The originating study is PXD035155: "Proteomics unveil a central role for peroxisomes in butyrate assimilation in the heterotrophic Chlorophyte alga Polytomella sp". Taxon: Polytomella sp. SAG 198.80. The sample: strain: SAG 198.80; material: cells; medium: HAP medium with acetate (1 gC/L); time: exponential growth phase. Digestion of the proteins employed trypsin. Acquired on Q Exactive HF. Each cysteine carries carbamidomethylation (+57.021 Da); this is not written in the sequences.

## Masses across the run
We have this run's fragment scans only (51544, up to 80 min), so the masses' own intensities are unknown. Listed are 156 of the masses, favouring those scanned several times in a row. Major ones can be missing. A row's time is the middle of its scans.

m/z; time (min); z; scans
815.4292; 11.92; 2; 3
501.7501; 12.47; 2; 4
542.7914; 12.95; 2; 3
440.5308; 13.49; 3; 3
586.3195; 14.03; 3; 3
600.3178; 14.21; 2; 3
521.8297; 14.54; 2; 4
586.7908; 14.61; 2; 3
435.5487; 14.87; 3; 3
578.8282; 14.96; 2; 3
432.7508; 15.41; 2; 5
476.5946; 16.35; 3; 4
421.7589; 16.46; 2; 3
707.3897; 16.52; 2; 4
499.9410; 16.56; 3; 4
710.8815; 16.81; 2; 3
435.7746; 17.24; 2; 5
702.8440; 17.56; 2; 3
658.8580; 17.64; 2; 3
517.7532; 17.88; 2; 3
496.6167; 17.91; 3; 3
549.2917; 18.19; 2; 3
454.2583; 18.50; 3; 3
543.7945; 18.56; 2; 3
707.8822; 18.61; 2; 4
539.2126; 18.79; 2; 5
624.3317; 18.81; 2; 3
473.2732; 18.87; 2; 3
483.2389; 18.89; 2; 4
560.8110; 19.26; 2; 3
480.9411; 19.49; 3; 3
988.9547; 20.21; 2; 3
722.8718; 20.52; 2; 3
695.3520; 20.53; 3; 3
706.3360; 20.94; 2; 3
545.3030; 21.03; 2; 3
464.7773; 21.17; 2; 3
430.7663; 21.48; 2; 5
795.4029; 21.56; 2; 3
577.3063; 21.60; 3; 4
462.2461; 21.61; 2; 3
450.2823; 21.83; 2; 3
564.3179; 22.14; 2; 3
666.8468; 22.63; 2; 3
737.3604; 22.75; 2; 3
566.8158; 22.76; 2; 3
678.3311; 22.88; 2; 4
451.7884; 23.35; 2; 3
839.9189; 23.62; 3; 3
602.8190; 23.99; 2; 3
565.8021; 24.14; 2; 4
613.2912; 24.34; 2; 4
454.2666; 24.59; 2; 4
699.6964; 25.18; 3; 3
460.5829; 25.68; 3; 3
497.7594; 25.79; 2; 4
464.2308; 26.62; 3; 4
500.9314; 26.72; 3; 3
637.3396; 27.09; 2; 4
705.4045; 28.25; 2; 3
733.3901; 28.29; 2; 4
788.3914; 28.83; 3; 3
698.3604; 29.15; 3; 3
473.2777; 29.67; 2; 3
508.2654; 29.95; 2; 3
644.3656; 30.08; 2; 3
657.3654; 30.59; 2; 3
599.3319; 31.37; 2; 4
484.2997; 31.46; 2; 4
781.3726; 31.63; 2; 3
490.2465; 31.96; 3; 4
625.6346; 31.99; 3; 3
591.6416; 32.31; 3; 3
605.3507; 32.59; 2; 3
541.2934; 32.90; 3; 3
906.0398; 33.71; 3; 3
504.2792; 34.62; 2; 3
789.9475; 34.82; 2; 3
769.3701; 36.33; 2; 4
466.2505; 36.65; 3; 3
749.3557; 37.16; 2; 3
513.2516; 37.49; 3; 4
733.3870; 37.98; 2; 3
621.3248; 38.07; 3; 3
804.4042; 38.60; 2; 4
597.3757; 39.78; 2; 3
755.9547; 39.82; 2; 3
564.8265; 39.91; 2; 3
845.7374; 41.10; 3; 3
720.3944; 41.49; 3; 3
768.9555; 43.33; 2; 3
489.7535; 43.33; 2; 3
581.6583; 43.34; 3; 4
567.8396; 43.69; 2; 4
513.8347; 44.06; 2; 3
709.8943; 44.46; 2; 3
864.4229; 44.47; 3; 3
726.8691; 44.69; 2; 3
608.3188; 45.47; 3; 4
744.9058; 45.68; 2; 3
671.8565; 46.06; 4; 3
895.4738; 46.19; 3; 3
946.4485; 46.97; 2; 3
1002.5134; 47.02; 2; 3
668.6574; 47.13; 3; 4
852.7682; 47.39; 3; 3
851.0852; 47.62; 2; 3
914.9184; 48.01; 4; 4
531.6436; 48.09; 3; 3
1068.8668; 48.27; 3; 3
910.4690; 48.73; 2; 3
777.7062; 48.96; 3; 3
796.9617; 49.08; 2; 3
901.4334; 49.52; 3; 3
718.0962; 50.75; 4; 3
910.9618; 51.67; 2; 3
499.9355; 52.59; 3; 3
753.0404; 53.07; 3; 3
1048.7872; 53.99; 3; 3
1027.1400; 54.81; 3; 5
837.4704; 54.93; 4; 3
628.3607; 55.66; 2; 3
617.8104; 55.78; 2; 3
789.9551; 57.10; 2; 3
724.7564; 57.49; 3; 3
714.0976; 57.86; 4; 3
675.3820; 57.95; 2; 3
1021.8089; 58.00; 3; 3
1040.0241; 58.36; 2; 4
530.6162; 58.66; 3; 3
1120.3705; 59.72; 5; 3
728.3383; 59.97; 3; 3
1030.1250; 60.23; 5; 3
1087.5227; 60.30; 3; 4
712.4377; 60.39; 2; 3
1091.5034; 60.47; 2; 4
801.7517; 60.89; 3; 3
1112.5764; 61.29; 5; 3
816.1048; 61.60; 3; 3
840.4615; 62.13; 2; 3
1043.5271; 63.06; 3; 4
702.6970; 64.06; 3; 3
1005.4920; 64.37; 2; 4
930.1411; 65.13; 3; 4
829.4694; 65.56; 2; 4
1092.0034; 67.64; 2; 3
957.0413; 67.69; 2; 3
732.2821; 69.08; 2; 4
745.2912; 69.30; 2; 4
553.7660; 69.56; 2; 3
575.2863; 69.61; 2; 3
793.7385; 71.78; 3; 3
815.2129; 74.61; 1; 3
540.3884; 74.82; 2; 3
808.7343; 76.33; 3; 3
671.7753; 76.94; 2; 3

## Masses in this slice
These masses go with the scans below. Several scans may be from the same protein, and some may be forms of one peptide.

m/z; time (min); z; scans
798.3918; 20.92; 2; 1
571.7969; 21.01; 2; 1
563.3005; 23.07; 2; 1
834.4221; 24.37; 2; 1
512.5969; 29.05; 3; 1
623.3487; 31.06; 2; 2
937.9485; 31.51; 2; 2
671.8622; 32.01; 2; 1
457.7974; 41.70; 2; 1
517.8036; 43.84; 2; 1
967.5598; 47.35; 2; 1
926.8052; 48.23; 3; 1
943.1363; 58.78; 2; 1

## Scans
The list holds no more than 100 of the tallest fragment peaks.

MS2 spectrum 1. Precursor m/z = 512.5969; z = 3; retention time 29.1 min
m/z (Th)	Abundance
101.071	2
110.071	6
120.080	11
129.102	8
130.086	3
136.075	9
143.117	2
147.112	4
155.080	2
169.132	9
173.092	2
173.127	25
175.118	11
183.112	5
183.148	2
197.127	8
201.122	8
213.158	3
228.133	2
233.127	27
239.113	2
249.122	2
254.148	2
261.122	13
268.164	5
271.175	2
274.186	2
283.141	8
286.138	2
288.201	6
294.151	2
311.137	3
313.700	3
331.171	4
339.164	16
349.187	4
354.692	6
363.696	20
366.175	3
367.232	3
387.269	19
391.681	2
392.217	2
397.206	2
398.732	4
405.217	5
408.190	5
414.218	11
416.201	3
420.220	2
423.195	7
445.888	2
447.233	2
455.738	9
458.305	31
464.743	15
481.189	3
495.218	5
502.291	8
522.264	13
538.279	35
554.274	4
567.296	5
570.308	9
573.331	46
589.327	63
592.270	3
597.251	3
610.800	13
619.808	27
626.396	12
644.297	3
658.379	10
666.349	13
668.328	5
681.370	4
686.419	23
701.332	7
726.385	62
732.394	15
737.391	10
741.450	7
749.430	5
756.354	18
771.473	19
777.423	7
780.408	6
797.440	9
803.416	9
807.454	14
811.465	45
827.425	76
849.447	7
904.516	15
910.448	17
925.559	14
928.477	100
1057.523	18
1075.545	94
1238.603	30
Fragment assignments:
* 175.118 = y1
* 274.186 = y2
* 387.269 = y3
* 502.291 = y4
* 589.327 = y5
* 726.385 = y6
* 363.696 = y6++
* 827.425 = y7
* 414.218 = y7++
* 928.477 = y8
* 464.743 = y8++
* 1075.545 = y9
* 538.279 = y9++
* 1238.603 = y10
* 619.808 = y10++
* 668.328 = y11++
* 445.888 = y11+++
* 201.122 = b2
* 354.692 = y6-H2O++
* 405.217 = y7-H2O++
* 455.738 = y8-H2O++
* 610.800 = y10-H2O++
* 183.112 = b2-H2O
* 173.127 = a2
* 213.158 = internal LV
* 233.127 = internal PY-CO
* 239.113 = internal TH
* 249.122 = internal FT
* 261.122 = internal PY
* 283.141 = internal YF-CO
* 311.137 = internal YF
* 408.190 = internal PYF
* 110.071 = imm H
* 120.080 = imm F
* 136.075 = imm Y
Proposed sequence: SLPYFTTHSDLVR (confident, 99%)
From: dihydropyrimidine dehydrogenase (NADP(+)) (PPAR00522_LOCUS17979, A0A7S0VCA2, Polytomella parva)

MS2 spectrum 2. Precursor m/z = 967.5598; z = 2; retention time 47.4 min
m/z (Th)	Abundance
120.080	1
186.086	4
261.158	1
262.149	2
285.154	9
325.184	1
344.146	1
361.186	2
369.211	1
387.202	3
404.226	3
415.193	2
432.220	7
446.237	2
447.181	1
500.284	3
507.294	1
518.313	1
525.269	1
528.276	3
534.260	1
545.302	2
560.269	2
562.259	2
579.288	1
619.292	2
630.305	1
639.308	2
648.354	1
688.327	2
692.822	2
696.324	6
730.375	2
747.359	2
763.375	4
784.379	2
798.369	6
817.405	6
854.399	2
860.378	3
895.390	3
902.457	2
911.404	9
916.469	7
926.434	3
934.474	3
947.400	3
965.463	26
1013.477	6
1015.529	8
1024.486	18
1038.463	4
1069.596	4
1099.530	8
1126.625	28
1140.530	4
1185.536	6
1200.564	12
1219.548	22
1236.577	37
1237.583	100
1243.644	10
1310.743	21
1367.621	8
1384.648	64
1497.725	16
Fragment assignments:
* 1069.596 = y11
* 1126.625 = y12
* 1310.743 = y14
* 507.294 = b6-H2O
Proposed sequence: GVPVATVAIGNAANAGLLAVR (possible, 60%)
From: phosphoribosylaminoimidazole carboxylase (PPAR00522_LOCUS19010, A0A7S0VHZ4, Polytomella parva), if the peptide is right

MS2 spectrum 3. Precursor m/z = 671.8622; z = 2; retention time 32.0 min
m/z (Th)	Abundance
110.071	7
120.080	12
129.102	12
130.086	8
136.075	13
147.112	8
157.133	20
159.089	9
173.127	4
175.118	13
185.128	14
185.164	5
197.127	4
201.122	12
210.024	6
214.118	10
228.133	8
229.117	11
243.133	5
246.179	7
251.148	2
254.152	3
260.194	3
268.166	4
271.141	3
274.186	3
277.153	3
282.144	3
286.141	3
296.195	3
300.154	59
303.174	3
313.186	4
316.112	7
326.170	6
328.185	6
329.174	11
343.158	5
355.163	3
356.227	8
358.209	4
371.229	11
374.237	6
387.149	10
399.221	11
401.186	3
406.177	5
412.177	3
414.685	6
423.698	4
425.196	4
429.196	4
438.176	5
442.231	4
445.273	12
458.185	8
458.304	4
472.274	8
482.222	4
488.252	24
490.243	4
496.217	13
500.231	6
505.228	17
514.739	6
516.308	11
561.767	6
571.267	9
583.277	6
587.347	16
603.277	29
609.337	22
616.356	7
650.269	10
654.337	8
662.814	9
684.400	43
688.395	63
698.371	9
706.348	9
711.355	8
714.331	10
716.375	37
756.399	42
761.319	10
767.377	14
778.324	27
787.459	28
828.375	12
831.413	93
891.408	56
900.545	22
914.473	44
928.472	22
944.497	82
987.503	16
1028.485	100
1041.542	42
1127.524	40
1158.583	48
Fragment assignments:
* 147.112 = y1
* 246.179 = y2
* 374.237 = y3
* 445.273 = y4
* 516.308 = y5
* 587.347 = y6
* 831.413 = y8
* 944.497 = y9
* 1158.583 = y11
* 185.128 = b2
* 300.154 = b3
* 399.221 = b4
* 129.102 = y1-H2O
* 130.086 = y1-NH3
* 356.227 = y3-H2O
* 698.371 = y7-H2O
* 282.144 = b3-H2O
* 157.133 = a2
* 371.229 = a4
* 214.118 = internal AAA
* 316.112 = internal DEA
* 328.185 = internal IDV
* 343.158 = internal EAAA
* 387.149 = internal DEAA
* 429.196 = internal IDEA
Proposed sequence: AIDVIDEAAAQVK (confident, 99%)
From: AAA+ ATPase domain-containing protein (PPAR00522_LOCUS14052, A0A7S0V7E5, Polytomella parva)

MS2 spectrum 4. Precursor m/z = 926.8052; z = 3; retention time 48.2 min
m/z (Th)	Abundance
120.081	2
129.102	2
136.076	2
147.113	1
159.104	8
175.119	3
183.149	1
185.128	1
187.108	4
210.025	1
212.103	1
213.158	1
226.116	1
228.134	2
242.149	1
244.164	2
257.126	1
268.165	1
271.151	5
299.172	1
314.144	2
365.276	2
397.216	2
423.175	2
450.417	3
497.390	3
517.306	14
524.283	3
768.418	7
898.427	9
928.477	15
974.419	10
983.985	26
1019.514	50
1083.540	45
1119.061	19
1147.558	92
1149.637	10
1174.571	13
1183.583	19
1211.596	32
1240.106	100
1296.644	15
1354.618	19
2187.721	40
Fragment assignments:
* 175.119 = y1
* 517.306 = y4
* 1149.637 = y9
* 768.418 = y13++
* 983.985 = y17++
* 1019.514 = y18++
* 1083.540 = y19++
* 1119.061 = y20++
* 1147.558 = y21++
* 1211.596 = y23++
* 1240.106 = y24++
* 1296.644 = y25++
* 187.108 = b2
* 1174.571 = y22-NH3++
* 524.283 = b7-H2O
* 185.128 = internal AL
* 213.158 = internal VL
* 228.134 = internal LGG
* 257.126 = internal GAQ
* 299.172 = internal LGGA
* 314.144 = internal QAN
* 120.081 = imm F
Proposed sequence: SVLGGAGAQANSTESALDRFTIDLTQR (probable, 90%)
From: AAA+ ATPase domain-containing protein (PPAR00522_LOCUS14052, A0A7S0V7E5, Polytomella parva)

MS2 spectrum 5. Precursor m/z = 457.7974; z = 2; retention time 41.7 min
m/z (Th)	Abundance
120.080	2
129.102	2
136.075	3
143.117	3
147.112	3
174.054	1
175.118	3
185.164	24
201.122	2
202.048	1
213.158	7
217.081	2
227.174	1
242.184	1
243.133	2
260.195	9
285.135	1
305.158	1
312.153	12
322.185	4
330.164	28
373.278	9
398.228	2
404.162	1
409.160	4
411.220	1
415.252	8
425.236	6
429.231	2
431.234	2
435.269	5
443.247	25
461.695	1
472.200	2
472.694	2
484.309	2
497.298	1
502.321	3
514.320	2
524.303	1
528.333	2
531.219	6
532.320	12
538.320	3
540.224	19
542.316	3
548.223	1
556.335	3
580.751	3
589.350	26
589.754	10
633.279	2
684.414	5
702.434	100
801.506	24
Fragment assignments:
* 147.112 = y1
* 260.195 = y2
* 373.278 = y3
* 502.321 = y4
* 589.350 = y5
* 702.434 = y6
* 801.506 = y7
* 213.158 = b2
* 542.316 = b5
* 129.102 = y1-H2O
* 242.184 = y2-H2O
* 484.309 = y4-H2O
* 524.303 = b5-H2O
* 185.164 = a2
* 514.320 = a5
* 201.122 = internal LS
* 217.081 = internal SE
* 227.174 = internal LL
* 243.133 = internal EL
* 312.153 = internal LSE-H2O
* 330.164 = internal LSE
* 429.231 = internal VLSE
* 443.247 = internal LSEL
Proposed sequence: LVLSELLK (confident, 99%)
From: phosphoribosylaminoimidazole carboxylase (PPAR00522_LOCUS19010, A0A7S0VHZ4, Polytomella parva)

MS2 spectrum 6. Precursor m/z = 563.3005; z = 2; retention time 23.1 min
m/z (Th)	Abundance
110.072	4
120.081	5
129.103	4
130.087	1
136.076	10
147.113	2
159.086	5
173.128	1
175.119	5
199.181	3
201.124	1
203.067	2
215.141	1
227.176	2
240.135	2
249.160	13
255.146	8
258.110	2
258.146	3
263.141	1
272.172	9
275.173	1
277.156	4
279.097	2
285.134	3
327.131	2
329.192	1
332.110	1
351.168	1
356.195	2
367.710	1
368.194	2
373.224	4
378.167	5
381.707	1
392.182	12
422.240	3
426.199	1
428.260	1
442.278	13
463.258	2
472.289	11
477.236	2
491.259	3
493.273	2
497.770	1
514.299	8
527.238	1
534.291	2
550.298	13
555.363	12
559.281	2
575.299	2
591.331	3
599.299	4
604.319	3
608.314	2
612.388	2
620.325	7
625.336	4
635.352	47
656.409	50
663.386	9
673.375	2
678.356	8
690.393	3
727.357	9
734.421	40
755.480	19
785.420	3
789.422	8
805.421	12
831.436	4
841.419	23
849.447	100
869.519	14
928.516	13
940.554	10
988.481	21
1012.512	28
Fragment assignments:
* 175.119 = y1
* 272.172 = y2
* 373.224 = y3
* 472.289 = y4
* 635.352 = y5
* 734.421 = y6
* 367.710 = y6++
* 849.447 = y7
* 1012.512 = y8
* 277.156 = b2
* 392.182 = b3
* 255.146 = y2-NH3
* 356.195 = y3-NH3
* 831.436 = y7-H2O
* 249.160 = a2
* 173.128 = internal VT-CO
* 201.124 = internal VT
* 263.141 = internal VY
* 279.097 = internal YD
* 378.167 = internal YDV
* 463.258 = internal VYVT
* 477.236 = internal DVYV
* 136.076 = imm Y
Proposed sequence: LYDVYVTPR (confident, 99%)
From: Protein kinase domain-containing protein (PPAR00522_LOCUS12280, A0A7S0YHC5, Polytomella parva)

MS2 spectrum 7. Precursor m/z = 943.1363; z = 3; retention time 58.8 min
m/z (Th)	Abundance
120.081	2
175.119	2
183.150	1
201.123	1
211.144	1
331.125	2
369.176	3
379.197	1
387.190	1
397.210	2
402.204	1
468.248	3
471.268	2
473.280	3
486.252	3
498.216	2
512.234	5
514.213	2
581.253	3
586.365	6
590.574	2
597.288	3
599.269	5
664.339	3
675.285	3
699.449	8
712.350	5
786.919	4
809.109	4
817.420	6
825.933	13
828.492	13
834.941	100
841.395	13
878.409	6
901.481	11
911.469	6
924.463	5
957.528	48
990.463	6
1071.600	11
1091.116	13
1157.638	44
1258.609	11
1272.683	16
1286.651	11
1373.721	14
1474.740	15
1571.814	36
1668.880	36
Fragment assignments:
* 175.119 = y1
* 473.280 = y4
* 586.365 = y5
* 699.449 = y6
* 828.492 = y7
* 957.528 = y8
* 1157.638 = y10
* 1272.683 = y11
* 1373.721 = y12
* 1571.814 = y14
* 1668.880 = y15
* 834.941 = y15++
* 486.252 = b5
* 825.933 = y15-H2O++
* 468.248 = b5-H2O
* 201.123 = internal TV
* 331.125 = internal GDSA
* 512.234 = internal PPTTD
* 599.269 = internal PPTTDS
Proposed sequence: VVEGTVEGDSANPPTTDSLEELLNLAR at M+1 (likely, 80%); else VVEGTVEGDSAN[+0.9840]PPTTDSLEELLNLAR (unlikely, 5%)
The 1 Da shift has two readings: isotope or deamidation.
From: GrpE protein homolog (PPAR00522_LOCUS13017, A0A7S0V586, Polytomella parva)

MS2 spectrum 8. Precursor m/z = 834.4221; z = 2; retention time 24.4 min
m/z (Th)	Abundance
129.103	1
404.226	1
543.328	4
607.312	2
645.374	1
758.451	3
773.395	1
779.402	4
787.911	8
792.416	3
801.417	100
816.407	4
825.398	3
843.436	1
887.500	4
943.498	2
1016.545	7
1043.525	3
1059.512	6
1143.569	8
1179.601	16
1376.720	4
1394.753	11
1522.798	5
Fragment assignments: nothing assigned
Proposed sequence: no confident match
Some peaks fit a peptide that may have been co-isolated: SKAEAESLYQSKYEELQITAGR, 3+, precursor 834.42. Ions: y4 404.226, y7 758.451, b8 816.407, y8 887.500, y10 1179.601

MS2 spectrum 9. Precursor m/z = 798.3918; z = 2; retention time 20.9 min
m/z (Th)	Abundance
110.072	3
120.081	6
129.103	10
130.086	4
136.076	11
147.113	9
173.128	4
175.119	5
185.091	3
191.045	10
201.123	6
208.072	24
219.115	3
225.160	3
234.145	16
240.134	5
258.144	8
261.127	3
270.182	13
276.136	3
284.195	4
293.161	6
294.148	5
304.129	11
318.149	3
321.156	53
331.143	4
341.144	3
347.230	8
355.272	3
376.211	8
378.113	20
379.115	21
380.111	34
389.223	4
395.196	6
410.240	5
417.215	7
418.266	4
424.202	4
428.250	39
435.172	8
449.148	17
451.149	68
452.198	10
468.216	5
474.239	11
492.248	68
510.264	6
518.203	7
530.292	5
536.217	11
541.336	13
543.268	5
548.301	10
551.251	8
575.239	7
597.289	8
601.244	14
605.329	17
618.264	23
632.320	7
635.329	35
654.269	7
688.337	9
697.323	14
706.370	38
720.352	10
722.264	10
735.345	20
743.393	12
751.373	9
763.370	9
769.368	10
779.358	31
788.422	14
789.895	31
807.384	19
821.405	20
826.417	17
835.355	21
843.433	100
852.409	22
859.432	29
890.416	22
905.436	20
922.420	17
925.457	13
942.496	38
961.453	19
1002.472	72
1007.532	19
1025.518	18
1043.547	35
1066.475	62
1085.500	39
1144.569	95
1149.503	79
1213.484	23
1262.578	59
Fragment assignments:
* 147.113 = y1
* 294.148 = y2
* 395.196 = y3
* 492.248 = y4
* 605.329 = y5
* 720.352 = y6
* 807.384 = y7
* 922.420 = y8
* 1066.475 = y10
* 1213.484 = y11
* 270.182 = b3
* 530.292 = b5
* 130.086 = y1-NH3
* 276.136 = y2-H2O
* 428.250 = y4-CH4SO
* 474.239 = y4-H2O
* 541.336 = y5-CH4SO
* 743.393 = y7-CH4SO
* 1002.472 = y10-CH4SO
* 1149.503 = y11-CH4SO
* 129.103 = a2
Proposed sequence: VGIIM[+15.9949]GSDSDLPTM[+15.9949]K (confident, 99%)
From: phosphoribosylaminoimidazole carboxylase (PPAR00522_LOCUS19010, A0A7S0VHZ4, Polytomella parva)

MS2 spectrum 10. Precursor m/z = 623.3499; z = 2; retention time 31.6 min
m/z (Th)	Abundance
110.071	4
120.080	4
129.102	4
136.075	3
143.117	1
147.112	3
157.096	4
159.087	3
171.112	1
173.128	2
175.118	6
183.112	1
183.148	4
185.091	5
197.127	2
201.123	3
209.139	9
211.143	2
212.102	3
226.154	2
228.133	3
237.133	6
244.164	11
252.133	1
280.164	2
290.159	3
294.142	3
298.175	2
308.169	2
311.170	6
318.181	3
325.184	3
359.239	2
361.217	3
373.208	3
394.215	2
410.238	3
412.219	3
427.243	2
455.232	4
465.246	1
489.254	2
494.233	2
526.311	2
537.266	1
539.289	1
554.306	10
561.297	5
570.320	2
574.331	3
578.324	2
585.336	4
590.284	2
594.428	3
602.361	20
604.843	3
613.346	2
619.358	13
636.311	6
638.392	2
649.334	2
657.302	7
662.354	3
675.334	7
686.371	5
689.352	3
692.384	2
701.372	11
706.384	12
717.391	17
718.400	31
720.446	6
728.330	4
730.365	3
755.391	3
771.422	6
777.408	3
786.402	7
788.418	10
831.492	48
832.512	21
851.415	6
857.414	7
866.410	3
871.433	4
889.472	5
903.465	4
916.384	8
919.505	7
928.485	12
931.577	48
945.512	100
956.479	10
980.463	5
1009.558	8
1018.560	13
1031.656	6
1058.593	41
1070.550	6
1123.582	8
Fragment assignments:
* 147.112 = y1
* 244.164 = y2
* 692.384 = y6
* 1009.558 = y9
* 237.133 = b2
* 308.169 = b3
* 455.232 = b4
* 554.306 = b5
* 701.372 = b6
* 788.418 = b7
* 129.102 = y1-H2O
* 226.154 = y2-H2O
* 290.159 = b3-H2O
* 871.433 = b8-H2O
* 209.139 = a2
* 427.243 = a4
* 526.311 = a5
* 110.071 = imm H
* 120.080 = imm F
Proposed sequence: HVAFVFSTLPK (probable, 90%)
From: NADH-ubiquinone oxidoreductase chain 2 (nad2, Q8LYW0, Polytomella parva)

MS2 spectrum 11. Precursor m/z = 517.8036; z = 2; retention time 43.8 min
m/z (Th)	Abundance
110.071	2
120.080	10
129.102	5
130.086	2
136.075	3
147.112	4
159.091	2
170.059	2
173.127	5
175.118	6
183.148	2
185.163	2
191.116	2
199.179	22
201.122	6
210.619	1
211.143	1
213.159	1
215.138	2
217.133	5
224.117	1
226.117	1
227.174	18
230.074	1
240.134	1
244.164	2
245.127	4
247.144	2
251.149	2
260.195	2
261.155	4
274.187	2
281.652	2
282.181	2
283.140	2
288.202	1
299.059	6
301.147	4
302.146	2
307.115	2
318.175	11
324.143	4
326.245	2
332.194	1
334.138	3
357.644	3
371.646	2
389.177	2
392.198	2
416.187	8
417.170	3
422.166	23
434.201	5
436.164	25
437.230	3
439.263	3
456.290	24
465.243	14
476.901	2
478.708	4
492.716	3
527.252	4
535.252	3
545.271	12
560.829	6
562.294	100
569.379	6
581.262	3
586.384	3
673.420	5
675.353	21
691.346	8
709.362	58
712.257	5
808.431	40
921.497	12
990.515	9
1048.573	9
Fragment assignments:
* 147.112 = y1
* 261.155 = y2
* 318.175 = y3
* 465.243 = y4
* 562.294 = y5
* 281.652 = y5++
* 709.362 = y6
* 808.431 = y7
* 227.174 = b2
* 326.245 = b3
* 129.102 = y1-H2O
* 130.086 = y1-NH3
* 301.147 = y3-NH3
* 545.271 = y5-NH3
* 199.179 = a2
* 185.163 = internal LV-CO
* 213.159 = internal LV
* 217.133 = internal FP-CO
* 245.127 = internal FP
* 247.144 = internal VF
* 302.146 = internal PFG
* 392.198 = internal FPF
* 416.187 = internal PFGN
* 120.080 = imm F
Proposed sequence: ILVFPFGNK (confident, 99%)
From: Lon proteolytic domain-containing protein (PPAR00522_LOCUS12757, A0A7S0V4C6, Polytomella parva)

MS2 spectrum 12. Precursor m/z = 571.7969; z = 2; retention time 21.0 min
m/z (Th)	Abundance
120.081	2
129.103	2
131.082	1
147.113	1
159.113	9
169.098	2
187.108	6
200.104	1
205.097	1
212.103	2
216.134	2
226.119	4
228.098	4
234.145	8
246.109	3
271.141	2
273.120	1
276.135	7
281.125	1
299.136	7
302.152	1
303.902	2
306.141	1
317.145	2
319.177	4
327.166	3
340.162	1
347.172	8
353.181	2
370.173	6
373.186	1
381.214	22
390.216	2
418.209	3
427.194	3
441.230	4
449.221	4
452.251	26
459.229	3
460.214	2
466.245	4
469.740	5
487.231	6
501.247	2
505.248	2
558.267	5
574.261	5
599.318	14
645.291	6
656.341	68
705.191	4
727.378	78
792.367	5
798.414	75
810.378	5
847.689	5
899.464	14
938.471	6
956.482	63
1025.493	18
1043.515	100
Fragment assignments:
* 147.113 = y1
* 234.145 = y2
* 381.214 = y3
* 452.251 = y4
* 599.318 = y5
* 656.341 = y6
* 727.378 = y7
* 798.414 = y8
* 899.464 = y9
* 956.482 = y10
* 1043.515 = y11
* 187.108 = b2
* 129.103 = y1-H2O
* 441.230 = y9-H2O++
* 938.471 = y10-H2O
* 469.740 = y10-H2O++
* 169.098 = b2-H2O
* 226.119 = b3-H2O
* 327.166 = b4-H2O
* 159.113 = a2
* 216.134 = a3
* 200.104 = internal AAG
* 205.097 = internal GF
* 228.098 = internal SGT-H2O
* 246.109 = internal SGT
* 276.135 = internal AGF
* 317.145 = internal SGTA
* 347.172 = internal AAGF
* 120.081 = imm F
Proposed sequence: VSGTAAGFAFSK (confident, 99%)
From: Cytochrome c domain-containing protein (PPAR00522_LOCUS827, A0A7S0UK03, Polytomella parva)

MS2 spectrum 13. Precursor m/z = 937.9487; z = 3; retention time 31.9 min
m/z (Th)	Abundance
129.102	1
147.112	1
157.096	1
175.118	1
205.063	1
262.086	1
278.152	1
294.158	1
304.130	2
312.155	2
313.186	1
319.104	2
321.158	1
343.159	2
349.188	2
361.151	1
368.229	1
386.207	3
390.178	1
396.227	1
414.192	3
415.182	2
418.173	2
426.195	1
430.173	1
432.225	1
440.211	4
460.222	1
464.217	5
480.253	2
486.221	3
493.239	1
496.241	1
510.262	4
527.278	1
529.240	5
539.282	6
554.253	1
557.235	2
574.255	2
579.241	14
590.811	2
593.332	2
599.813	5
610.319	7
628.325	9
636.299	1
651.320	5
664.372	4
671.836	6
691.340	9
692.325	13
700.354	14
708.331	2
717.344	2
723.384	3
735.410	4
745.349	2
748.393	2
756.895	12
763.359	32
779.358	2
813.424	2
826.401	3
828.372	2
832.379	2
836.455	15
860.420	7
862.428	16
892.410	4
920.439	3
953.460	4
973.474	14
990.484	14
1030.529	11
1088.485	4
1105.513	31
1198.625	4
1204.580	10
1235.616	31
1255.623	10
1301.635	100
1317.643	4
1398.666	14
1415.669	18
Fragment assignments: nothing assigned
Proposed sequence: unidentified

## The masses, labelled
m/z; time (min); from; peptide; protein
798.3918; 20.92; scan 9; VGIIM[+15.9949]GSDSDLPTM[+15.9949]K; phosphoribosylaminoimidazole carboxylase (A0A7S0VHZ4)
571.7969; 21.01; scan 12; VSGTAAGFAFSK; Cytochrome c domain-containing protein (A0A7S0UK03)
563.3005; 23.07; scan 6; LYDVYVTPR; Protein kinase domain-containing protein (A0A7S0YHC5)
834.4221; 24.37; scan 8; unassigned; -
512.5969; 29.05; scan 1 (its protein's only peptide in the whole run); SLPYFTTHSDLVR; dihydropyrimidine dehydrogenase (NADP(+)) (A0A7S0VCA2) (rests on one peptide)
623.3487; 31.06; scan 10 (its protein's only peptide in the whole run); HVAFVFSTLPK; nad2 (rests on one peptide)
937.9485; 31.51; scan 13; unassigned; -
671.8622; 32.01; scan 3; AIDVIDEAAAQVK; AAA+ ATPase domain-containing protein (A0A7S0V7E5)
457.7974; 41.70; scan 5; LVLSELLK; phosphoribosylaminoimidazole carboxylase (A0A7S0VHZ4)
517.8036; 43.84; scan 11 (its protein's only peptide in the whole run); ILVFPFGNK; Lon proteolytic domain-containing protein (A0A7S0V4C6) (rests on one peptide)
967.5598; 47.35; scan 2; GVPVATVAIGNAANAGLLAVR (uncertain); phosphoribosylaminoimidazole carboxylase (A0A7S0VHZ4), if the peptide is right
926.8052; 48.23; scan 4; SVLGGAGAQANSTESALDRFTIDLTQR; AAA+ ATPase domain-containing protein (A0A7S0V7E5)
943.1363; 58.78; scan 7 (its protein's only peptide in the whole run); VVEGTVEGDSANPPTTDSLEELLNLAR at M+1 (uncertain); GrpE protein homolog (A0A7S0V586) (rests on one peptide)

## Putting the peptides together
- Scans 3 and 4: 2 peptides of AAA+ ATPase domain-containing protein (PPAR00522_LOCUS14052, A0A7S0V7E5, Polytomella parva). These scans cover residues 103-129 and 350-362 of its 464 residues.
- Scans 5 and 9: 2 peptides of phosphoribosylaminoimidazole carboxylase (PPAR00522_LOCUS19010, A0A7S0VHZ4, Polytomella parva). These scans cover residues 88-95 and 130-144 of its 296 residues. Scan 2 may belong here too.